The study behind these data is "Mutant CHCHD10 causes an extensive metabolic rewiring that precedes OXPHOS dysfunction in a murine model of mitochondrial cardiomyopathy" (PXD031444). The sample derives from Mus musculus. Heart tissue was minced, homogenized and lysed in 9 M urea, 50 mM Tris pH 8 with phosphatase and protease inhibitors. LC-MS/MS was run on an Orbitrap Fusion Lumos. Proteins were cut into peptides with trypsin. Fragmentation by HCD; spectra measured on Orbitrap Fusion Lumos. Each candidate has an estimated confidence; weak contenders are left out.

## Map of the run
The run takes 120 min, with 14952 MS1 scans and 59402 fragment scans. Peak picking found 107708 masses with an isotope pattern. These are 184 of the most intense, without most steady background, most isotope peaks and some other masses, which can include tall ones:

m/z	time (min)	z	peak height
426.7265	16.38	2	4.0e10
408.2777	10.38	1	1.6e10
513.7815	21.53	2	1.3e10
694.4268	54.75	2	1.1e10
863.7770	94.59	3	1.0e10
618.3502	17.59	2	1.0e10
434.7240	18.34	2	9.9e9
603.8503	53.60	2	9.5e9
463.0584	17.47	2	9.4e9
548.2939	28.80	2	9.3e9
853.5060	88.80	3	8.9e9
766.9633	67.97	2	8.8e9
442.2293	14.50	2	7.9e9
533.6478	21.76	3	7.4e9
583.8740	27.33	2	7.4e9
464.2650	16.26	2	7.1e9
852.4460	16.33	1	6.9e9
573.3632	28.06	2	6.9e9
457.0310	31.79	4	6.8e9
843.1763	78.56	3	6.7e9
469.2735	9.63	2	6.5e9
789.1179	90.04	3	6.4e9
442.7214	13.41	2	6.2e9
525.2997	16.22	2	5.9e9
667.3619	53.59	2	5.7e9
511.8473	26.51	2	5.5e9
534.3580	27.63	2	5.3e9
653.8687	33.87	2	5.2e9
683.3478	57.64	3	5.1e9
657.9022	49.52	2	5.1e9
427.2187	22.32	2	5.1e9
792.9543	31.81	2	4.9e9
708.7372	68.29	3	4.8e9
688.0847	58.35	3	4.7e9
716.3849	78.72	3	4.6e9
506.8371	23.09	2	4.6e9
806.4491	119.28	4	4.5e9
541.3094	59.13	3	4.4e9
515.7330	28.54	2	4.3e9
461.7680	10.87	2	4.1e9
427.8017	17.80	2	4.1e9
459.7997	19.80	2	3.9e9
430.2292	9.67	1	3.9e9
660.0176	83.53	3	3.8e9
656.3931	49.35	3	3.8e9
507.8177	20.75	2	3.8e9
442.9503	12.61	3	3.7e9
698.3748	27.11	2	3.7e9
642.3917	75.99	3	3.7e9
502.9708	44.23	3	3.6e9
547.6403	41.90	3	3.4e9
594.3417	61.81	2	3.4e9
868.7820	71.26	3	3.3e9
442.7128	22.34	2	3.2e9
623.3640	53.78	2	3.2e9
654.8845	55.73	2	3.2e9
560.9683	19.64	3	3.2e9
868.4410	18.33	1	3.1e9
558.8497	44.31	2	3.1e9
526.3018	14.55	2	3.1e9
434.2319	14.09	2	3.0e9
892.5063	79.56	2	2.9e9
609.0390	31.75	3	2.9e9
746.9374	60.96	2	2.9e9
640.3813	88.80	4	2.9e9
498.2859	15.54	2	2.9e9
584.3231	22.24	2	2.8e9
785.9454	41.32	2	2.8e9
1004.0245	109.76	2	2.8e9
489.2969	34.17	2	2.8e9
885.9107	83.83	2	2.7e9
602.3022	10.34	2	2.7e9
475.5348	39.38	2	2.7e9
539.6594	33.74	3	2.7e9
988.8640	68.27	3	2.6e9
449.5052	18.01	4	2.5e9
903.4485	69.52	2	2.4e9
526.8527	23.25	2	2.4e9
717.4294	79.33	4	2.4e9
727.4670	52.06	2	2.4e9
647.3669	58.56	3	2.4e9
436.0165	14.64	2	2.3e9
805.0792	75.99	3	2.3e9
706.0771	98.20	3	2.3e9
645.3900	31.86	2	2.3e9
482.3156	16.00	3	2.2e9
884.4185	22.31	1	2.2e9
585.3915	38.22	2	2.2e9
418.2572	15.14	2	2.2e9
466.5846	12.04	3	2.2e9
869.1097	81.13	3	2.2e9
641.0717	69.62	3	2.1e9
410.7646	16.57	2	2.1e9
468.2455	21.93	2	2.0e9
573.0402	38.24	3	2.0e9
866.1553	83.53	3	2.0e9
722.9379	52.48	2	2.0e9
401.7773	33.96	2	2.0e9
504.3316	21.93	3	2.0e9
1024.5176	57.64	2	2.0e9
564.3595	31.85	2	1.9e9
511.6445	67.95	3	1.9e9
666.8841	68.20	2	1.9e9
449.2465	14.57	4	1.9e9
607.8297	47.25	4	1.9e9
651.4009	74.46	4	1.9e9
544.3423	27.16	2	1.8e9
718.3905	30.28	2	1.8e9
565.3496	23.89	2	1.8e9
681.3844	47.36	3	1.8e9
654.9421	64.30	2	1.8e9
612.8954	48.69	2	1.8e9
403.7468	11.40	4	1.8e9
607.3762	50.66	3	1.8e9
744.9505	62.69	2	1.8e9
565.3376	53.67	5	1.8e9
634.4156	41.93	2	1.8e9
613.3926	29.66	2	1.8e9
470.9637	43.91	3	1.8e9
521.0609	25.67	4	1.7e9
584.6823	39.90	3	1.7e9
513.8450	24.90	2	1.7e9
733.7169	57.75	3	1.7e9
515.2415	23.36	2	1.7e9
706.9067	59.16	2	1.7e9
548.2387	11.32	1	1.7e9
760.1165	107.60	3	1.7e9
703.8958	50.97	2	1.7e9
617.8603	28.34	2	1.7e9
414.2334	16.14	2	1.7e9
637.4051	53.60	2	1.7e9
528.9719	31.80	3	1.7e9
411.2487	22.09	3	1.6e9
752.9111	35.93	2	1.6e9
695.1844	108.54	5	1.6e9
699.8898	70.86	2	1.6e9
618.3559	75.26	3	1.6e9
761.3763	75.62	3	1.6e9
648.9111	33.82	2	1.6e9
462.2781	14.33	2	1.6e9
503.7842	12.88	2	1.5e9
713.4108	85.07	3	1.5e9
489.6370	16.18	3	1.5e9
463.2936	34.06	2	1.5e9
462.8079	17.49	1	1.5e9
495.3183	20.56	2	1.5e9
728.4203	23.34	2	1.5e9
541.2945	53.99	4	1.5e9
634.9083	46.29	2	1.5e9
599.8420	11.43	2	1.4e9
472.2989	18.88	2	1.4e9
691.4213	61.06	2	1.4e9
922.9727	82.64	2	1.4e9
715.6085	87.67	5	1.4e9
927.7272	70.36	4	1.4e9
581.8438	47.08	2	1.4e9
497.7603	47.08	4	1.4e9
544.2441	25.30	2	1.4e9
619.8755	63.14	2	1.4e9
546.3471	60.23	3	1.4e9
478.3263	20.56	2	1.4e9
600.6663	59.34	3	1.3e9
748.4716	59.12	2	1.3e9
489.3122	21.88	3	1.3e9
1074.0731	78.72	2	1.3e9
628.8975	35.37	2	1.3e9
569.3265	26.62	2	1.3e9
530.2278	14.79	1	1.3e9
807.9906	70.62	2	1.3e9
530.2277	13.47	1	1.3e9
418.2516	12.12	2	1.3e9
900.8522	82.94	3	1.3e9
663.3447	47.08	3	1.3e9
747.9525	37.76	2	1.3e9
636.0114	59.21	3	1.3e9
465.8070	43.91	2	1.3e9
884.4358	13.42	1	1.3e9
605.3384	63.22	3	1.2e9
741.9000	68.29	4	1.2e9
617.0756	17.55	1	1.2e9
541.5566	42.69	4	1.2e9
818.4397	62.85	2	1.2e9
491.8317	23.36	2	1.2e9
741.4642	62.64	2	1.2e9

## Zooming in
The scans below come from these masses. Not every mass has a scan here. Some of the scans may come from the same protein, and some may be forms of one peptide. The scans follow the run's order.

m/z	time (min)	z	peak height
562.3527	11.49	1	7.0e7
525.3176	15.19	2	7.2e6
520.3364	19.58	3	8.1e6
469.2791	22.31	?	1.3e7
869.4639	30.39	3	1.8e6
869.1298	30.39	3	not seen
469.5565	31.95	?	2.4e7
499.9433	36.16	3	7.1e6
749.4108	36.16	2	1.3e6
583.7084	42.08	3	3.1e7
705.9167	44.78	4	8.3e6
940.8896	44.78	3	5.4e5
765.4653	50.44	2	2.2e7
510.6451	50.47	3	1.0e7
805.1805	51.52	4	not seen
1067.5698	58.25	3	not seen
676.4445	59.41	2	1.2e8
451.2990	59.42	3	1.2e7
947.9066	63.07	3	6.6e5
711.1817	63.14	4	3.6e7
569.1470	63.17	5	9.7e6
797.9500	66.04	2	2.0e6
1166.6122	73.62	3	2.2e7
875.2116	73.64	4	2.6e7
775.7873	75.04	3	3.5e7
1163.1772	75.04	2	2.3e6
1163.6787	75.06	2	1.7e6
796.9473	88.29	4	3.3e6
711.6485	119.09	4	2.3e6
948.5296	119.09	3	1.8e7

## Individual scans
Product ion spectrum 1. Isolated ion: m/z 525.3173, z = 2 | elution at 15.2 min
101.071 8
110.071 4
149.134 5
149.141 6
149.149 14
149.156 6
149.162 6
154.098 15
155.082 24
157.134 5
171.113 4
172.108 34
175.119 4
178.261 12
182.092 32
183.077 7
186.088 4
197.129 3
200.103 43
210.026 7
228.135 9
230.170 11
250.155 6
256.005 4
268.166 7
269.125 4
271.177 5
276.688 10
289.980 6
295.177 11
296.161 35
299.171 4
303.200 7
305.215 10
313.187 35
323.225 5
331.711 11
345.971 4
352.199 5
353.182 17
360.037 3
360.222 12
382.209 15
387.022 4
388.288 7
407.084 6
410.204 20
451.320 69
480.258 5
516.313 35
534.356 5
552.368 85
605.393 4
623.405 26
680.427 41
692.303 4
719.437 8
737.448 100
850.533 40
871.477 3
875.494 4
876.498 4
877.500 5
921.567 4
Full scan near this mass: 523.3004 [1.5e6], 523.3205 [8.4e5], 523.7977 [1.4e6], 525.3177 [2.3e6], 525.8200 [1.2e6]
Rank 1: QALGGATK[TMTpro], 99%
Ion assignments:
451.320	y1
552.368	y2
623.405	y3
680.427	y4
737.448	y5
850.533	y6
921.567	y7
200.103	b2
313.187	b3
534.356	y2-H2O
605.393	y3-H2O
331.711	y4-H2O^2
719.437	y5-H2O
360.222	y5-H2O^2
182.092	b2-H2O
183.077	b2-NH3
295.177	b3-H2O
296.161	b3-NH3
352.199	b4-H2O
353.182	b4-NH3
410.204	b5-NH3
480.258	b6-H2O
101.071	a1
172.108	a2
516.313	p-H2O^2
171.113	LG internal
186.088	GGA internal
228.135	LGG internal
299.171	ALGG internal
305.215	whole tag

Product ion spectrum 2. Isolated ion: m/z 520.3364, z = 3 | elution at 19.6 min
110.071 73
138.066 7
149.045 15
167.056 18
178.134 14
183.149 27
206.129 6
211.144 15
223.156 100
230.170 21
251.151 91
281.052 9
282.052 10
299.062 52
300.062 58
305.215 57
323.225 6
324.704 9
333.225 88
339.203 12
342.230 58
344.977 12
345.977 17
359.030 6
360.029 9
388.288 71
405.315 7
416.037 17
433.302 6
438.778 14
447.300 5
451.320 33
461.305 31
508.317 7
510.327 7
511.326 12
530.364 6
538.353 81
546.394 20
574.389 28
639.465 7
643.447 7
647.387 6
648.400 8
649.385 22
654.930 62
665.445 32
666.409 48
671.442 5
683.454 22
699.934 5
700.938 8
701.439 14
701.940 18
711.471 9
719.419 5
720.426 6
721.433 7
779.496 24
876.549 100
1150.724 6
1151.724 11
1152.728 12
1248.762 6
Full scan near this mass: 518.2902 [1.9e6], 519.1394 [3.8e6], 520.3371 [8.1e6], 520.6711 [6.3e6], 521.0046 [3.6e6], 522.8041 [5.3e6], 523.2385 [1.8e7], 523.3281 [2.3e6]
Rank 1: HLK[TMTpro]PLQSK[TMTpro], 99%
Ion assignments:
451.320	y1
538.353	y2
666.409	y3
779.496	y4
876.549	y5
438.778	y5^2
654.930	y6^2
711.471	y7^2
251.151	b2
683.454	b3
342.230	b3^2
447.300	b5^2
511.326	b6^2
648.400	y3-H2O
649.385	y3-NH3
324.704	y3-H2O^2
665.445	b3-H2O
333.225	b3-H2O^2
223.156	a2
183.149	PL-CO internal
211.144	PL internal
339.203	PLQ internal
530.364	K[TMTpro]P internal
546.394	LK[TMTpro] internal
643.447	LK[TMTpro]P internal
110.071	imm H
305.215	whole tag

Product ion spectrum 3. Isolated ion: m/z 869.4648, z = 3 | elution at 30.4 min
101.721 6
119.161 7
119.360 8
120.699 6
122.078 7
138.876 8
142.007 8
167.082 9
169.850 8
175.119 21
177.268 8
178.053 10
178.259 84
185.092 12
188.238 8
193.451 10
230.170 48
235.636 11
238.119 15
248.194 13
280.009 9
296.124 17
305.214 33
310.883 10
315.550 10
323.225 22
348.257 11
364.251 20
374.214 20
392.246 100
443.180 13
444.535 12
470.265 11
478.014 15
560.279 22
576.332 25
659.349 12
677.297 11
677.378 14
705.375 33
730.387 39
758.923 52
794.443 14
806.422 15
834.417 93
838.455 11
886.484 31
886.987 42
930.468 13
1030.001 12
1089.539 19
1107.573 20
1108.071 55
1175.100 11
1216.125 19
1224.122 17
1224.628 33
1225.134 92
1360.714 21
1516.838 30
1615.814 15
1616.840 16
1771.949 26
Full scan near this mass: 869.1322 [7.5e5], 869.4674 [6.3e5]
Rank 1: [TMTpro]-SPSQ[Deamidated]EPSAPGK[TMTpro]AEAVGEQAR via the M+1 peak, 90%
Ion assignments:
175.119	y1
374.214	y3
560.279	y5
659.349	y6
730.387	y7
930.468	y9
1516.838	y12
758.923	y12^2
794.443	y13^2
1771.949	y15
886.484	y15^2
1107.573	y19^2
392.246	b1
576.332	b3
705.375	b4
834.417	b5
1089.539	b8
838.455	b11^2
1216.125	b19^2
1108.071	b17-NH3^2
364.251	a1
677.378	a4
806.422	a5
167.082	PS-H2O internal
185.092	PS internal
443.180	PSQ[Deamidated]E internal
305.214	whole tag
886.987	y15^2 iso1

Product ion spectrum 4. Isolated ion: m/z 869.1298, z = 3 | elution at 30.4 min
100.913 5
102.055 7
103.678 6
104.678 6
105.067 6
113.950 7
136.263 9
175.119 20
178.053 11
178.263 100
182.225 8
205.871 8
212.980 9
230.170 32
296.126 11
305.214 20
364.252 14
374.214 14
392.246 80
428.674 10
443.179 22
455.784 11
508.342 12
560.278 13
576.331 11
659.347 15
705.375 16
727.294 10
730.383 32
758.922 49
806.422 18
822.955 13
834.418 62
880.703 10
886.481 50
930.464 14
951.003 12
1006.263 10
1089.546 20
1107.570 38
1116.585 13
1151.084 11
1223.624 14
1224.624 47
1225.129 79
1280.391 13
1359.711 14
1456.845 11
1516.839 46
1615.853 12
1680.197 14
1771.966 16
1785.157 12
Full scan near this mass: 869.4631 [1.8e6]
Rank 1: [TMTpro]-SPSQ[Deamidated]EPSAPGK[TMTpro]AEAVGEQAR, 99%
Ion assignments:
175.119	y1
374.214	y3
560.278	y5
659.347	y6
730.383	y7
930.464	y9
1516.839	y12
758.922	y12^2
1771.966	y15
886.481	y15^2
951.003	y16^2
1107.570	y19^2
392.246	b1
576.331	b3
705.375	b4
834.418	b5
1089.546	b8
1116.585	b17^2
364.252	a1
806.422	a5
443.179	PSQ[Deamidated]E internal
102.055	imm E
305.214	whole tag

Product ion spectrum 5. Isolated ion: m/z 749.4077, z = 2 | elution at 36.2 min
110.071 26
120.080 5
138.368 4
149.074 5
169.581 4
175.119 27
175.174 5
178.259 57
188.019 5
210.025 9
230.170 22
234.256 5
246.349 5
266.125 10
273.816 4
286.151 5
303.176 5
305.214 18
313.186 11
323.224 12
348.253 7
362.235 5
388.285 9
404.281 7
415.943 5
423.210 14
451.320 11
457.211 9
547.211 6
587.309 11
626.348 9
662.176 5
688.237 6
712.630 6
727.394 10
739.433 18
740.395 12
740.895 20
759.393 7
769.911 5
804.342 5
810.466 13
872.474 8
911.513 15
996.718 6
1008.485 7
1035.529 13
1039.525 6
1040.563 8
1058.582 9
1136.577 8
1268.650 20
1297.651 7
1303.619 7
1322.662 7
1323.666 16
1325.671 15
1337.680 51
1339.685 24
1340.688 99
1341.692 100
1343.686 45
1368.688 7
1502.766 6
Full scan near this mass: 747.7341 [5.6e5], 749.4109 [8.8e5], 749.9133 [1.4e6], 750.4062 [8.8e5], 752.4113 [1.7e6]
Rank 1: [TMTpro]-GTYLATFHQR, 90%
Ion assignments:
175.119	y1
303.176	y2
587.309	y4
759.393	y6
872.474	y7
1035.529	y8
1136.577	y9
362.235	b1
626.348	b3
739.433	b4
810.466	b5
911.513	b6
1058.582	b7
286.151	y2-NH3
423.210	y3-NH3
1040.563	b7-H2O
740.395	p-H2O^2
740.895	p-NH3^2
110.071	imm H
120.080	imm F
305.214	whole tag

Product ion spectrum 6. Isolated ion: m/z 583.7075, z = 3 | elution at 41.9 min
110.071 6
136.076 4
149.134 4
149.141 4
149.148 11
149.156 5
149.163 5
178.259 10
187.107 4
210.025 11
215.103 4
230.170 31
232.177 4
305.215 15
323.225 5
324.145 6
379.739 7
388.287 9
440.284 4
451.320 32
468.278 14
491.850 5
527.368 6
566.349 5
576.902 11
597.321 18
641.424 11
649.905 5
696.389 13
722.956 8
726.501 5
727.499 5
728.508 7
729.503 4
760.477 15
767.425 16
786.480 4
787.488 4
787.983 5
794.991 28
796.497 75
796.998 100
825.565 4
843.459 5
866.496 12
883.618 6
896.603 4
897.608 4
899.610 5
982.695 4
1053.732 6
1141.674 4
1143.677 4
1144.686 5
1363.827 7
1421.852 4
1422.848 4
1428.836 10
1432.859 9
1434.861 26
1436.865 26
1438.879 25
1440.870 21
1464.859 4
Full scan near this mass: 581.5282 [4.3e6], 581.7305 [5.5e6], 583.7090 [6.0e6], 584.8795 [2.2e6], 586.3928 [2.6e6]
Rank 1: [TMTpro]-YEVAVK[TMTpro]K[TMTpro], 99%
Ion assignments:
451.320	y1
883.618	y2
982.695	y3
491.850	y3^2
1053.732	y4
527.368	y4^2
576.902	y5^2
641.424	y6^2
468.278	b1
597.321	b2
696.389	b3
767.425	b4
866.496	b5
649.905	b6^2
440.284	a1
136.076	imm Y
305.215	whole tag

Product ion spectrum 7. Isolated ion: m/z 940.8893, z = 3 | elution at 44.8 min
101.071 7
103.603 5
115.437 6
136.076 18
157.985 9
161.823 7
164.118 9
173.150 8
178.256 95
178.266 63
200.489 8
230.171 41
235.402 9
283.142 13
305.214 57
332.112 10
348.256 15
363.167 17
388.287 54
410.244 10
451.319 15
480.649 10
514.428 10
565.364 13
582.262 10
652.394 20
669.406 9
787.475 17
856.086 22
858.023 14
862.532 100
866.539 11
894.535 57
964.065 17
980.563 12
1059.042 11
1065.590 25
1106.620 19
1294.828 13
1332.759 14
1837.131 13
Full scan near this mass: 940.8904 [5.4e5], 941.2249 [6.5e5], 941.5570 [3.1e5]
Rank 1: YAQVK[TMTpro]PDGTYVK[TMTpro]PLSNK[TMTpro], 99%
Ion assignments:
451.319	y1
565.364	y2
652.394	y3
862.532	y5
1294.828	y6
858.023	y10^2
964.065	y12^2
363.167	b3
894.535	b5
1106.620	b7
866.539	a5
101.071	imm Q
136.076	imm Y
305.214	whole tag

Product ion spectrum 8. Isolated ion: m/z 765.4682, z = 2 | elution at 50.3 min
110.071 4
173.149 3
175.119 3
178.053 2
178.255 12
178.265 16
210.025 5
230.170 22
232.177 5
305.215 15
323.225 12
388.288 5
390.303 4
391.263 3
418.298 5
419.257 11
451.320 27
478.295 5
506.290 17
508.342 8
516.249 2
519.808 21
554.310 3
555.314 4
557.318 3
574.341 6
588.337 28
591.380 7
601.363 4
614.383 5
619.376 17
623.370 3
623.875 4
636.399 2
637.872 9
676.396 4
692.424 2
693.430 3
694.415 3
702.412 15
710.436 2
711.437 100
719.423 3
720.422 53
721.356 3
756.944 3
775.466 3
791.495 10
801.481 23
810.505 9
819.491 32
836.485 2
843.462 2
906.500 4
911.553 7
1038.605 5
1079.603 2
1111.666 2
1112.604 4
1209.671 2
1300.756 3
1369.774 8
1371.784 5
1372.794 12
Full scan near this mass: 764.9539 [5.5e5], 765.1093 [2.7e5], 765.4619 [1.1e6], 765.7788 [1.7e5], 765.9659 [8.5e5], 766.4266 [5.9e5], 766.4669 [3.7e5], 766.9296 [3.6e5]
Rank 1: [TMTpro]-NSITVPYK[TMTpro], 90%
Ion assignments:
451.320	y1
614.383	y2
711.437	y3
810.505	y4
911.553	y5
1111.666	y7
419.257	b1
506.290	b2
619.376	b3
720.422	b4
819.491	b5
1079.603	b7
693.430	y3-H2O
694.415	y3-NH3
601.363	b3-H2O
702.412	b4-H2O
801.481	b5-H2O
391.263	a1
478.295	a2
591.380	a3
692.424	a4
791.495	a5
756.944	p-NH3^2
305.215	whole tag

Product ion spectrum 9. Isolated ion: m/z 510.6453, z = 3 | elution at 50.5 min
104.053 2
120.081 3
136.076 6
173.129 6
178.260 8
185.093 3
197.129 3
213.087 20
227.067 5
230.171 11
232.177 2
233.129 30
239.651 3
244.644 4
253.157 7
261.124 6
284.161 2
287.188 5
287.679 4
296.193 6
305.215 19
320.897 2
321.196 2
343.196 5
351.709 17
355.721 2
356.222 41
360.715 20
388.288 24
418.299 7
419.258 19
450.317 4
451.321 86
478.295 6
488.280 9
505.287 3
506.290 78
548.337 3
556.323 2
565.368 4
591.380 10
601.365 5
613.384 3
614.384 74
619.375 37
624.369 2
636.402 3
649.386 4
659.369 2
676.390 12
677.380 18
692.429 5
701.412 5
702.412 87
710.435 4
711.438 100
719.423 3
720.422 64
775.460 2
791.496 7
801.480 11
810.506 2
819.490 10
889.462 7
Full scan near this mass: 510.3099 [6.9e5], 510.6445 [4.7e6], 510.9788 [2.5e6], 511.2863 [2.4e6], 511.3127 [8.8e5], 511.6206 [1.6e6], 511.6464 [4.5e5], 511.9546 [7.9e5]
Same neutral mass as scan 8, at another charge and at about the same time. The peaks in common include scan 8's b2, b3, b4, b5, y1, y2, y3 and y4.
Rank 1: [TMTpro]-NSITVPYK[TMTpro], 99%
Ion assignments:
451.321	y1
614.384	y2
711.438	y3
356.222	y3^2
810.506	y4
419.258	b1
506.290	b2
619.375	b3
720.422	b4
819.490	b5
488.280	b2-H2O
601.365	b3-H2O
702.412	b4-H2O
801.480	b5-H2O
478.295	a2
591.380	a3
692.429	a4
791.496	a5
197.129	VP internal
233.129	PY-CO internal
261.124	PY internal
136.076	imm Y
305.215	whole tag

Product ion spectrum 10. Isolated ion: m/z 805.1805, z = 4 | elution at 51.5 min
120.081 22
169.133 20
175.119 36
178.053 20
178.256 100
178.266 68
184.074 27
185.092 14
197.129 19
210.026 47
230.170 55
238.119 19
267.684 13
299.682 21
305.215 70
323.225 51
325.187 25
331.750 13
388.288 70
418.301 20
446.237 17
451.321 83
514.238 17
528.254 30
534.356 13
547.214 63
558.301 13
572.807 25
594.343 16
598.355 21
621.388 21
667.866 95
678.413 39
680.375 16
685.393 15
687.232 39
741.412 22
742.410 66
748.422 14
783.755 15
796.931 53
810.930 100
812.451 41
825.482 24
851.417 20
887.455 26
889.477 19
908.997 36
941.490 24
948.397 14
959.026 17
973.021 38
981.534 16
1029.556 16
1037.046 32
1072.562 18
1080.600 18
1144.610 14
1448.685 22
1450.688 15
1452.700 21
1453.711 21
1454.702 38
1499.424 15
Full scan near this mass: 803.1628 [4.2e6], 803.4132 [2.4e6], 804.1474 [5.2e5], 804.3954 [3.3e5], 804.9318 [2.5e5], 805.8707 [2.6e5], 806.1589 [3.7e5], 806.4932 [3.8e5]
Rank 1: [TMTpro]-TTSFAESC[Carbamidomethyl]K[TMTpro]PVQQPSAFGSM[Oxidation]K[TMTpro] via the M+1 peak, 99%
Ion assignments:
451.321	y1
598.355	y2
299.682	y2^2
685.393	y3
742.410	y4
889.477	y5
1144.610	y8
572.807	y8^2
594.343	b3
741.412	b4
812.451	b5
941.490	b6
810.930	b9^2
908.997	b11^2
973.021	b12^2
1037.046	b13^2
534.356	y2-CH4SO
267.684	y2-CH4SO^2
621.388	y3-CH4SO
678.413	y4-CH4SO
825.482	y5-CH4SO
1080.600	y8-CH4SO
325.187	PVQ internal
680.375	SC[Carbamidomethyl]K[TMTpro] internal
120.081	imm F
305.215	whole tag

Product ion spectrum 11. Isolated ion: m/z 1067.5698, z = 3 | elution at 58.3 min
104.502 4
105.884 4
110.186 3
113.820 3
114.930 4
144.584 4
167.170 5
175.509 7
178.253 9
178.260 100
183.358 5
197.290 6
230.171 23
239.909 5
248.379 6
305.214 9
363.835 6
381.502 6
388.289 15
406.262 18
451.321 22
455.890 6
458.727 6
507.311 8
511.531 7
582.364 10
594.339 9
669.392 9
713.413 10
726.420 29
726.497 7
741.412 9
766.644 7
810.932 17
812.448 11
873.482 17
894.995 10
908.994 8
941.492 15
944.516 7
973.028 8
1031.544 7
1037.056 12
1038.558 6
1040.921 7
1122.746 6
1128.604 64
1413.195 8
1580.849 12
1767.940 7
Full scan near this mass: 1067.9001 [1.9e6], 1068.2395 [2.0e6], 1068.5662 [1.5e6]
Rank 1: [TMTpro]-TTSFAESC[Carbamidomethyl]K[TMTpro]PVQQPSAFGSMK[TMTpro], 99%
Ion assignments:
451.321	y1
582.364	y2
669.392	y3
726.420	y4
873.482	y5
944.516	y6
1031.544	y7
1128.604	y8
1580.849	y12
406.262	b1
507.311	b2
594.339	b3
741.412	b4
812.448	b5
941.492	b6
810.932	b9^2
908.994	b11^2
973.028	b12^2
1037.056	b13^2
713.413	a4
305.214	whole tag

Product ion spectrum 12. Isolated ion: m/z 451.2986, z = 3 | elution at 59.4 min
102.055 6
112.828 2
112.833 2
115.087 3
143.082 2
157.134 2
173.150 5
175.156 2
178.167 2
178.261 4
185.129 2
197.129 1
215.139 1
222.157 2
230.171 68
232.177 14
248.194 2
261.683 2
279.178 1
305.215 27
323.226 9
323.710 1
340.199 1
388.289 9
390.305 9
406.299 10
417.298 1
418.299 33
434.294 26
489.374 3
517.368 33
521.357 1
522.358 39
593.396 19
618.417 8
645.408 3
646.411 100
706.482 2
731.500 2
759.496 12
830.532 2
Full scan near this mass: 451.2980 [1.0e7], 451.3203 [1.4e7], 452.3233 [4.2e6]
Rank 1: [TMTpro]-LVEIAAK[TMTpro], 99%
Ion assignments:
522.358	y2
261.683	y2^2
593.396	y3
706.482	y4
279.178	y5^3
418.299	b1
517.368	b2
646.411	b3
759.496	b4
830.532	b5
434.294	y1-NH3
390.305	a1
489.374	a2
618.417	a3
731.500	a4
115.087	AA-CO internal
143.082	AA internal
157.134	IA-CO internal
185.129	IA internal
102.055	imm E
305.215	whole tag

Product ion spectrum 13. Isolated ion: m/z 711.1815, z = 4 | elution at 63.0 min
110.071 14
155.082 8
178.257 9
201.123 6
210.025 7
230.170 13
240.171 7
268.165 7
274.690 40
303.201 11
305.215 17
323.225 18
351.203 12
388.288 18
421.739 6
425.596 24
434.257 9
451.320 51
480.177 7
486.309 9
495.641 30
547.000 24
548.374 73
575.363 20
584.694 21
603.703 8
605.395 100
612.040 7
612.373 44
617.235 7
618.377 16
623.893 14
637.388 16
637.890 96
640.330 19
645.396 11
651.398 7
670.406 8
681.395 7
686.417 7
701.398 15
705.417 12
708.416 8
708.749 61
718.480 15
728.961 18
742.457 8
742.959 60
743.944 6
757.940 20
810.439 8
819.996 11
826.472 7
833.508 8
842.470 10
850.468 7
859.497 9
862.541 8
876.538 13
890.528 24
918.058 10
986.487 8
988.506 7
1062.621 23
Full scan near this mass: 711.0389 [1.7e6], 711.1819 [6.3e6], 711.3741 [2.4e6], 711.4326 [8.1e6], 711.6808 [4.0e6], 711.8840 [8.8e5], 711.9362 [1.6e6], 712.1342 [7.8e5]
Rank 1: [TMTpro]-EIGTHK[TMTpro]PLPGITVGDIGPK[TMTpro], 99%
Ion assignments:
451.320	y1
548.374	y2
274.690	y2^2
605.395	y3
303.201	y3^2
718.480	y4
833.508	y5
890.528	y6
434.257	b1
705.417	b4
842.470	b5
421.739	b5^2
637.890	b6^2
425.596	b6^3
686.417	b7^2
742.959	b8^2
495.641	b8^3
819.996	b10^2
547.000	b10^3
876.538	b11^2
584.694	b11^3
618.377	b12^3
651.398	b13^3
670.406	b14^3
1062.621	b15^2
708.749	b15^3
918.058	b12-H2O^2
155.082	PG internal
201.123	TV internal
268.165	LPG internal
110.071	imm H
305.215	whole tag

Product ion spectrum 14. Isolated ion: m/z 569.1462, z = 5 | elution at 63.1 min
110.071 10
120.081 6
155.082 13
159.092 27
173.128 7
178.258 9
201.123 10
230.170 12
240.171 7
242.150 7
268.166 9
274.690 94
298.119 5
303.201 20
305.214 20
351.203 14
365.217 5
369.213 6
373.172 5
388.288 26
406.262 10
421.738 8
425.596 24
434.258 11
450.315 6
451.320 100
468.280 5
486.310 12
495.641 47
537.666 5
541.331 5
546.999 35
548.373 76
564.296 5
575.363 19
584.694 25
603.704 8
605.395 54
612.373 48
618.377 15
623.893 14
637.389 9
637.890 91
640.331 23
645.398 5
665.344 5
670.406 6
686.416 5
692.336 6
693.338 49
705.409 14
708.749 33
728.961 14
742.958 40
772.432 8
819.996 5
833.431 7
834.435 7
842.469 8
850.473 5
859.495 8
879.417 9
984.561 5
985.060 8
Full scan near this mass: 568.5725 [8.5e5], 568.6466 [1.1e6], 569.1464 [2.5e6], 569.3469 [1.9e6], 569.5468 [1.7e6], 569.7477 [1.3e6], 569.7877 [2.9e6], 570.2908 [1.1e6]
The same neutral mass as scan 13, at another charge and at about the same time. Shared peaks include that scan's b12^3, b14^3, b15^3, y1, y2, y2^2, y3 and y3^2.
Rank 1: [TMTpro]-EIGTHK[TMTpro]PLPGITVGDIGPK[TMTpro], 99%
Ion assignments:
451.320	y1
548.373	y2
274.690	y2^2
605.395	y3
303.201	y3^2
434.258	b1
705.409	b4
842.469	b5
421.738	b5^2
637.890	b6^2
425.596	b6^3
686.416	b7^2
742.958	b8^2
495.641	b8^3
819.996	b10^2
546.999	b10^3
584.694	b11^3
618.377	b12^3
670.406	b14^3
708.749	b15^3
406.262	a1
155.082	PG internal
173.128	TV-CO internal
201.123	TV internal
268.166	LPG internal
365.217	PLPG internal
369.213	PGIT internal
373.172	TVGD internal
468.280	PGITV internal
110.071	imm H
305.214	whole tag

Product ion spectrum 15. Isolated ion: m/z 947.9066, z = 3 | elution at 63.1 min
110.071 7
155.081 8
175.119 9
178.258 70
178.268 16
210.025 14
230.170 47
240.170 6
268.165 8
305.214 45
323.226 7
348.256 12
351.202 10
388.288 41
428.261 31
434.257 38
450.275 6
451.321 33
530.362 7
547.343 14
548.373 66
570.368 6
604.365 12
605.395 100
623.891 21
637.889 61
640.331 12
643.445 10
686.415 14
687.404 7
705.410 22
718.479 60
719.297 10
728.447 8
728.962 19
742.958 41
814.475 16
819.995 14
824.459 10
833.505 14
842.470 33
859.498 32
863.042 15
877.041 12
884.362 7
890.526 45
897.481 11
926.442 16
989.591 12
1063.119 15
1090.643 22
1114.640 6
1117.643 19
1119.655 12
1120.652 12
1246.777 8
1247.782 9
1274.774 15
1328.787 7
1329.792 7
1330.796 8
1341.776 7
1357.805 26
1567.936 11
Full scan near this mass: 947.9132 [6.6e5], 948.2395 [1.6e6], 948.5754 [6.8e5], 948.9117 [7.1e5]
The same neutral mass as scan 13, in a different charge state and at about the same time. Recurring here: that scan's b8^2, b10^2, y1, y2, y3, y4, y5 and y6.
Rank 1: [TMTpro]-EIGTHK[TMTpro]PLPGITVGDIGPK[TMTpro], 99%
Ion assignments:
451.321	y1
548.373	y2
605.395	y3
718.479	y4
833.505	y5
890.526	y6
989.591	y7
1090.643	y8
1357.805	y11
1567.936	y13
434.257	b1
547.343	b2
604.365	b3
705.410	b4
842.470	b5
1274.774	b6
637.889	b6^2
686.415	b7^2
742.958	b8^2
819.995	b10^2
530.362	y2-H2O
687.404	b4-H2O
824.459	b5-H2O
814.475	a5
1246.777	a6
155.081	PG internal
268.165	LPG internal
570.368	HK[TMTpro] internal
643.445	K[TMTpro]PL internal
110.071	imm H
305.214	whole tag
1247.782	a6 iso1

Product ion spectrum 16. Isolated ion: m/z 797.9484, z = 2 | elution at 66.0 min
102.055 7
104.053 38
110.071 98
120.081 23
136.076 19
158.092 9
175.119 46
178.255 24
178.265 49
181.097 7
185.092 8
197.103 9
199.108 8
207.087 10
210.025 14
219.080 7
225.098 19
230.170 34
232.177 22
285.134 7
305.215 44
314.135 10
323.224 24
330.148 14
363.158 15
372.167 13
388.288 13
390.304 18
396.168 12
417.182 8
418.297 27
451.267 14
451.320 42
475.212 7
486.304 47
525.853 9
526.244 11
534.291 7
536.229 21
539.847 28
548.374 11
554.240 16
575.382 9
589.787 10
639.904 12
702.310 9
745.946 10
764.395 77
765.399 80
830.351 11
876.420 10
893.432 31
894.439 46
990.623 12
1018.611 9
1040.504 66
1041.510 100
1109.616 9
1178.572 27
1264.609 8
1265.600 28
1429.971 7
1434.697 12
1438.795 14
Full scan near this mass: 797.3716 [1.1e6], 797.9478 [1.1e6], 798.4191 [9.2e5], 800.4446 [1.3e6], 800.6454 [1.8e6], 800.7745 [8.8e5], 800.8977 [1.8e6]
Rank 1: no reliable match

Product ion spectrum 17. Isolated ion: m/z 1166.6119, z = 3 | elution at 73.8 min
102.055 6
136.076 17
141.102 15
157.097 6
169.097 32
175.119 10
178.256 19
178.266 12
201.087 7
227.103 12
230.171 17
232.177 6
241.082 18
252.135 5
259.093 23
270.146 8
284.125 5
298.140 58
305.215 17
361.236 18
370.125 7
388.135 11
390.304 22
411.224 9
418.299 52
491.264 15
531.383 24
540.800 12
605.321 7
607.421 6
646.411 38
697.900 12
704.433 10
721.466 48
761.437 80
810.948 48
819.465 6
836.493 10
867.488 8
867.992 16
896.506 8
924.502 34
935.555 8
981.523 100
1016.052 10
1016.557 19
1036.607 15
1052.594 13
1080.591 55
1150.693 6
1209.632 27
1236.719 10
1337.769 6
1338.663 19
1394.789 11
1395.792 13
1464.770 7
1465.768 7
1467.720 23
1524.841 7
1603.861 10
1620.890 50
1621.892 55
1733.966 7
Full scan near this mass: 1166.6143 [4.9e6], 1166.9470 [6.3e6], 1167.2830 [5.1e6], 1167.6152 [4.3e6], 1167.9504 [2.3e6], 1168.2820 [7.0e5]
Rank 1: [TMTpro]-LIDDYGVEEEPAELPEGTSLTVDNK[TMTpro]R, 99%
Ion assignments:
175.119	y1
607.421	y2
721.466	y3
361.236	y3^2
836.493	y4
935.555	y5
1036.607	y6
1236.719	y8
1337.769	y9
1394.789	y10
697.900	y10^2
1620.890	y12
810.948	y12^2
1733.966	y13
867.488	y13^2
1016.052	y16^2
418.299	b1
531.383	b2
646.411	b3
761.437	b4
924.502	b5
981.523	b6
1080.591	b7
1209.632	b8
1467.720	b10
704.433	y3-NH3
819.465	y4-NH3
1603.861	y12-NH3
390.304	a1
896.506	a5
1052.594	a7
141.102	PA-CO internal
157.097	GV internal
169.097	PA internal
201.087	AE internal
227.103	EP internal
241.082	EE-H2O internal
259.093	EE internal
284.125	PEG internal
298.140	EPA internal
370.125	EEE-H2O internal
388.135	EEE internal
411.224	PAEL internal
102.055	imm E
136.076	imm Y
305.215	whole tag
867.992	y13^2 iso1
1016.557	y16^2 iso1
1395.792	y10 iso1
1621.892	y12 iso1

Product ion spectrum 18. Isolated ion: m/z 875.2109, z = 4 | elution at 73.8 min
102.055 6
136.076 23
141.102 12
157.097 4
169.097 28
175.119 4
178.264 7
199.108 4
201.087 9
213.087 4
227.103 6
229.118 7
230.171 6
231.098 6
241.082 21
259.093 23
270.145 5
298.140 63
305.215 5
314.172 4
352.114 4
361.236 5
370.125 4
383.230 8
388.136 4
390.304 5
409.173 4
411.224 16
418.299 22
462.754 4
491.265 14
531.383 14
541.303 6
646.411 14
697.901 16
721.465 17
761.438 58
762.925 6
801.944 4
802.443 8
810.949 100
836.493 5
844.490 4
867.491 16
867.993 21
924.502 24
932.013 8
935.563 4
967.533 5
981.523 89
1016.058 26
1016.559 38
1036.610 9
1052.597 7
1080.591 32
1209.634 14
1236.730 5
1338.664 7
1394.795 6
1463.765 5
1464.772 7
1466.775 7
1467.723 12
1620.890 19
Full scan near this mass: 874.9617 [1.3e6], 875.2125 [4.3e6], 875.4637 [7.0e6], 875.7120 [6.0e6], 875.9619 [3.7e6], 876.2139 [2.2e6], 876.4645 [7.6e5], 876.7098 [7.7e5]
Same neutral mass as scan 17, in a different charge state and at about the same time. Shared peaks include that scan's y6, y8, y10, y10^2, y12, y12^2, y13^2 and y16^2.
Rank 1: [TMTpro]-LIDDYGVEEEPAELPEGTSLTVDNK[TMTpro]R, 99%
Ion assignments:
175.119	y1
721.465	y3
361.236	y3^2
836.493	y4
935.563	y5
1036.610	y6
1236.730	y8
1394.795	y10
697.901	y10^2
1620.890	y12
810.949	y12^2
867.491	y13^2
932.013	y14^2
967.533	y15^2
1016.058	y16^2
418.299	b1
531.383	b2
646.411	b3
761.438	b4
924.502	b5
981.523	b6
1080.591	b7
1209.634	b8
1467.723	b10
801.944	y12-H2O^2
802.443	y12-NH3^2
390.304	a1
1052.597	a7
141.102	PA-CO internal
157.097	GV internal
169.097	PA internal
199.108	EP-CO internal
201.087	AE internal
227.103	EP internal
229.118	ID internal
231.098	EE-CO internal
241.082	EE-H2O internal
259.093	EE internal
298.140	EPA internal
314.172	AEL internal
370.125	EEE-H2O internal
388.136	EEE internal
411.224	PAEL internal
102.055	imm E
136.076	imm Y
305.215	whole tag
867.993	y13^2 iso1
1016.559	y16^2 iso1

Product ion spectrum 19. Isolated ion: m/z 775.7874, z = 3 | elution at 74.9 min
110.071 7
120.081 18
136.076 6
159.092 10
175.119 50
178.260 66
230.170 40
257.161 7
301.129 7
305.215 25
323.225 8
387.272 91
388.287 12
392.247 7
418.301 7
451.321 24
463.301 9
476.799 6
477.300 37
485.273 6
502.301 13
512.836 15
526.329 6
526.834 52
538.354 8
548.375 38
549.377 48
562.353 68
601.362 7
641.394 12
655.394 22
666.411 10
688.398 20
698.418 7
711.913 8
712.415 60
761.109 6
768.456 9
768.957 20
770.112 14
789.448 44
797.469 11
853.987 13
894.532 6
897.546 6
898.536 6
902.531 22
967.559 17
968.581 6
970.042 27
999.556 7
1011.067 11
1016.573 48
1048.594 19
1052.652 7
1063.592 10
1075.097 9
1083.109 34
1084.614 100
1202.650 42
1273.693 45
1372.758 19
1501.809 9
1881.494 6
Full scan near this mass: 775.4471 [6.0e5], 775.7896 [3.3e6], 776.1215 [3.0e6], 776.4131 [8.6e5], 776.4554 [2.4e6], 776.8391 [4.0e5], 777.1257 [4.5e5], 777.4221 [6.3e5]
Rank 1: [TMTpro]-SK[TMTpro]EVAWNLTSVDLVR, 99%
Ion assignments:
175.119	y1
387.272	y3
502.301	y4
601.362	y5
688.398	y6
789.448	y7
902.531	y8
1016.573	y9
1202.650	y10
1273.693	y11
1372.758	y12
1501.809	y13
967.559	y14^2
392.247	b1
477.300	b3^2
1052.652	b4
526.834	b4^2
562.353	b5^2
655.394	b6^2
712.415	b7^2
768.957	b8^2
970.042	b12^2
257.161	y2-NH3
485.273	y4-NH3
999.556	y9-NH3
853.987	b10-H2O^2
770.112	p-NH3^3
301.129	WN internal
159.092	imm W
305.215	whole tag

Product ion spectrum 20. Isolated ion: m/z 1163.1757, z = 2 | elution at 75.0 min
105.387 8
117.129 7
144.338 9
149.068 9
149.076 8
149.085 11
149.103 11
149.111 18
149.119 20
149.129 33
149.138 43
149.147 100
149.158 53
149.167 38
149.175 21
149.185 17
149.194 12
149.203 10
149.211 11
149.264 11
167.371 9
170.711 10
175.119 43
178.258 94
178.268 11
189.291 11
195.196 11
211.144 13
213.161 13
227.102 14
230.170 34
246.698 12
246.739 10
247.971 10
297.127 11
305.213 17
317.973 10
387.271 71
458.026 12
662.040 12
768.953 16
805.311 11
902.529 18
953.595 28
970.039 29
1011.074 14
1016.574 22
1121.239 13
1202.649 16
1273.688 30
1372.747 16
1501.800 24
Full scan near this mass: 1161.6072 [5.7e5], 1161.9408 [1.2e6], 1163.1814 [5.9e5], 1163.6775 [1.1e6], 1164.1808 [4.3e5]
The same neutral mass as scan 19, at another charge and at about the same time. Shared peaks include scan 19's y1, y3, y8, y9, y10, y11, y12 and y13.
Rank 1: [TMTpro]-SK[TMTpro]EVAWNLTSVDLVR, 99%
Ion assignments:
175.119	y1
387.271	y3
902.529	y8
1016.574	y9
1202.649	y10
1273.688	y11
1372.747	y12
1501.800	y13
953.595	b3
768.953	b8^2
970.039	b12^2
305.213	whole tag

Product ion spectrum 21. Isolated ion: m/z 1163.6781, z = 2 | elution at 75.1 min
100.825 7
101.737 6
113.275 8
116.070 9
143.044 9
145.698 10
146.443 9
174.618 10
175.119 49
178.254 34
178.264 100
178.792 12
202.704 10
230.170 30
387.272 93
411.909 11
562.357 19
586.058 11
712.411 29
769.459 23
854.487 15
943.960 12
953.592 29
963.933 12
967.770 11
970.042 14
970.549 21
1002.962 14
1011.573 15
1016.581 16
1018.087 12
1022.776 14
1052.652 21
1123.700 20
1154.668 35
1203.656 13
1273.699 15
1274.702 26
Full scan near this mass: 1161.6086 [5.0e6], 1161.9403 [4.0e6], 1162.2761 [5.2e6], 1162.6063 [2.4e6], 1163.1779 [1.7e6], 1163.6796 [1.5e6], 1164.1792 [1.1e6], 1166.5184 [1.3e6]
Rank 1: [TMTpro]-SK[TMTpro]EVAWNLTSVDLVR via the M+1 peak, 99%
Ion assignments:
175.119	y1
387.272	y3
1016.581	y9
1273.699	y11
953.592	b3
1052.652	b4
1123.700	b5
712.411	b7^2
970.042	b12^2
854.487	b10-NH3^2
1018.087	b13-NH3^2
1154.668	p-NH3^2
970.549	b12^2 iso1
1274.702	y11 iso1

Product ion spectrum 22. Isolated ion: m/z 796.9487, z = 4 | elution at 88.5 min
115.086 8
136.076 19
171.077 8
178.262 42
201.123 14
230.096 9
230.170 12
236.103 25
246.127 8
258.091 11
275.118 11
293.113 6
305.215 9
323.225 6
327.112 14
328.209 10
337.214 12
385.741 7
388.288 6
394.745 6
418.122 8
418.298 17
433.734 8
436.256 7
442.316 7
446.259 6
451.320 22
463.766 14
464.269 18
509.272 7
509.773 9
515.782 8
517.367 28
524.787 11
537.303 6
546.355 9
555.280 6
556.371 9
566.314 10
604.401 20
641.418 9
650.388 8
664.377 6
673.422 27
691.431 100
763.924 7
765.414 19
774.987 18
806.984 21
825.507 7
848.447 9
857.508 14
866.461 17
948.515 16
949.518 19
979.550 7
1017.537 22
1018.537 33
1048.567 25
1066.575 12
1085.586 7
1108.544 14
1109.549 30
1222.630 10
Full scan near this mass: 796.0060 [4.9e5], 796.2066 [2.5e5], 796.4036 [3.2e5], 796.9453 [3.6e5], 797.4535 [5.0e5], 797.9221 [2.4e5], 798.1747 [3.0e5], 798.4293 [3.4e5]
Rank 1: [TMTpro]-MTLDTLSIYETPSM[Oxidation]GLLDK[TMTpro]K[TMTpro], 99%
Ion assignments:
451.320	y1
442.316	y2^2
556.371	y4^2
641.418	y6^2
806.984	y9^2
857.508	y10^2
436.256	b1
537.303	b2
650.388	b3
765.414	b4
866.461	b5
979.550	b6
1066.575	b7
604.401	y5-NH3^2
774.987	y9-CH4SO^2
825.507	y10-CH4SO^2
848.447	b5-H2O
1048.567	b7-H2O
136.076	imm Y
305.215	whole tag

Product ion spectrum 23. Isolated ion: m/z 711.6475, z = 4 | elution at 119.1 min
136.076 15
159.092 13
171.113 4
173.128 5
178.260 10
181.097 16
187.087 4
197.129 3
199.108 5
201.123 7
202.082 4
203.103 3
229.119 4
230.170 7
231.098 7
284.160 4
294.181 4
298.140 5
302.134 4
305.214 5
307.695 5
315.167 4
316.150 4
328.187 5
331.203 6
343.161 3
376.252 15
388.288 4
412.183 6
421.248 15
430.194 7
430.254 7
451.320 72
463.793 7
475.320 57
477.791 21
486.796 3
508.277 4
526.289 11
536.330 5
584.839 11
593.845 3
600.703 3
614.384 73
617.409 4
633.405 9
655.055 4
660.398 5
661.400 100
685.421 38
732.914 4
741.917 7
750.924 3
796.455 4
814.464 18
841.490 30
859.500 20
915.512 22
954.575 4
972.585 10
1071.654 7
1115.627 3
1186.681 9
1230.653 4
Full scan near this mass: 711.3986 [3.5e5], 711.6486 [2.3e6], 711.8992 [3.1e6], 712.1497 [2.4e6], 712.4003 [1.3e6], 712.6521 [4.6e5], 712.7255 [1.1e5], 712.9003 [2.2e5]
Rank 1: [TMTpro]-AVWPTLVDINSLDSLTEAYK[TMTpro], 99%
Ion assignments:
451.320	y1
614.384	y2
307.695	y2^2
685.421	y3
814.464	y4
915.512	y5
1115.627	y7
1230.653	y8
376.252	b1
475.320	b2
661.400	b3
859.500	b5
972.585	b6
1071.654	b7
1186.681	b8
796.455	y4-H2O
841.490	b5-H2O
954.575	b6-H2O
633.405	a3
171.113	PT-CO internal
173.128	SL-CO internal
181.097	PT-H2O internal
199.108	PT internal
201.123	SL internal
202.082	NS internal
203.103	TE-CO internal
229.119	DI internal
231.098	TE internal
298.140	SLD-H2O internal
302.134	TEA internal
315.167	INS internal
316.150	SLD internal
328.187	LVD internal
343.161	DIN internal
430.194	DINS internal
526.289	PTLVD internal
136.076	imm Y
159.092	imm W
305.214	whole tag

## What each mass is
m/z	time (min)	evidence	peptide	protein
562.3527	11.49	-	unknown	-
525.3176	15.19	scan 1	QALGGATK[TMTpro]	Cplx1 (or a close relative)
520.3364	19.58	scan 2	HLK[TMTpro]PLQSK[TMTpro]	Acox1
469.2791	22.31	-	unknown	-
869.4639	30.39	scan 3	[TMTpro]-SPSQ[Deamidated]EPSAPGK[TMTpro]AEAVGEQAR via the M+1 peak	Eif3b
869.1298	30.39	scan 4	[TMTpro]-SPSQ[Deamidated]EPSAPGK[TMTpro]AEAVGEQAR	Eif3b
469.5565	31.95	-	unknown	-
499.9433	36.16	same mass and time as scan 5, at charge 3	[TMTpro]-GTYLATFHQR	Eif3b
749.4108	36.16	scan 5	[TMTpro]-GTYLATFHQR	Eif3b
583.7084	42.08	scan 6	[TMTpro]-YEVAVK[TMTpro]K[TMTpro]	Acox1
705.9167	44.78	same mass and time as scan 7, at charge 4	YAQVK[TMTpro]PDGTYVK[TMTpro]PLSNK[TMTpro]	Acox1
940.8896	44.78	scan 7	YAQVK[TMTpro]PDGTYVK[TMTpro]PLSNK[TMTpro]	Acox1
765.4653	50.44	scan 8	[TMTpro]-NSITVPYK[TMTpro]	Pura
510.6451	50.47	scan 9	[TMTpro]-NSITVPYK[TMTpro]	Pura
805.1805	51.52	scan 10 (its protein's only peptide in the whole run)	[TMTpro]-TTSFAESC[Carbamidomethyl]K[TMTpro]PVQQPSAFGSM[Oxidation]K[TMTpro] via the M+1 peak	Gsk3b (rests on one peptide)
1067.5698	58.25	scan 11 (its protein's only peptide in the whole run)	[TMTpro]-TTSFAESC[Carbamidomethyl]K[TMTpro]PVQQPSAFGSMK[TMTpro]	Gsk3b (rests on one peptide)
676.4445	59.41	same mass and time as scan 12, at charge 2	[TMTpro]-LVEIAAK[TMTpro]	Acox1
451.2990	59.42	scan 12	[TMTpro]-LVEIAAK[TMTpro]	Acox1
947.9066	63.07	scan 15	[TMTpro]-EIGTHK[TMTpro]PLPGITVGDIGPK[TMTpro]	Acox1
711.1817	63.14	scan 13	[TMTpro]-EIGTHK[TMTpro]PLPGITVGDIGPK[TMTpro]	Acox1
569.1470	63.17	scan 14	[TMTpro]-EIGTHK[TMTpro]PLPGITVGDIGPK[TMTpro]	Acox1
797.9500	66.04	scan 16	unknown	-
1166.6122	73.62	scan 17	[TMTpro]-LIDDYGVEEEPAELPEGTSLTVDNK[TMTpro]R	Pura
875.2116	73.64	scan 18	[TMTpro]-LIDDYGVEEEPAELPEGTSLTVDNK[TMTpro]R	Pura
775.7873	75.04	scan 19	[TMTpro]-SK[TMTpro]EVAWNLTSVDLVR	Acox1
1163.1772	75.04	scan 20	[TMTpro]-SK[TMTpro]EVAWNLTSVDLVR	Acox1
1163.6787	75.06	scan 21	[TMTpro]-SK[TMTpro]EVAWNLTSVDLVR via the M+1 peak	Acox1
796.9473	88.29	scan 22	[TMTpro]-MTLDTLSIYETPSM[Oxidation]GLLDK[TMTpro]K[TMTpro]	Eif3b
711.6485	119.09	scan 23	[TMTpro]-AVWPTLVDINSLDSLTEAYK[TMTpro]	Acox1
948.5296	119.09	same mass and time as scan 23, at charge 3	[TMTpro]-AVWPTLVDINSLDSLTEAYK[TMTpro]	Acox1

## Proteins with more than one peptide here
- Scans 2, 6, 7, 12, 13, 14, 15, 19, 20, 21 and 23: 7 peptides of Peroxisomal acyl-coenzyme A oxidase 1 (Acox1, Q9R0H0). These scans cover residues 60-66, 211-229, 256-272, 469-488, 494-500, 511-525 and 653-660 of its 661 residues.
- Scans 3, 4, 5 and 22: 3 peptides of Eukaryotic translation initiation factor 3 subunit B (Eif3b, Q8JZQ9). These scans cover residues 88-107, 335-344 and 430-449 of its 803 residues.
- Scans 8, 9, 17 and 18: 2 peptides of Transcriptional activator protein Pur-alpha (Pura, P42669). These scans cover residues 204-229 and 254-261 of its 321 residues.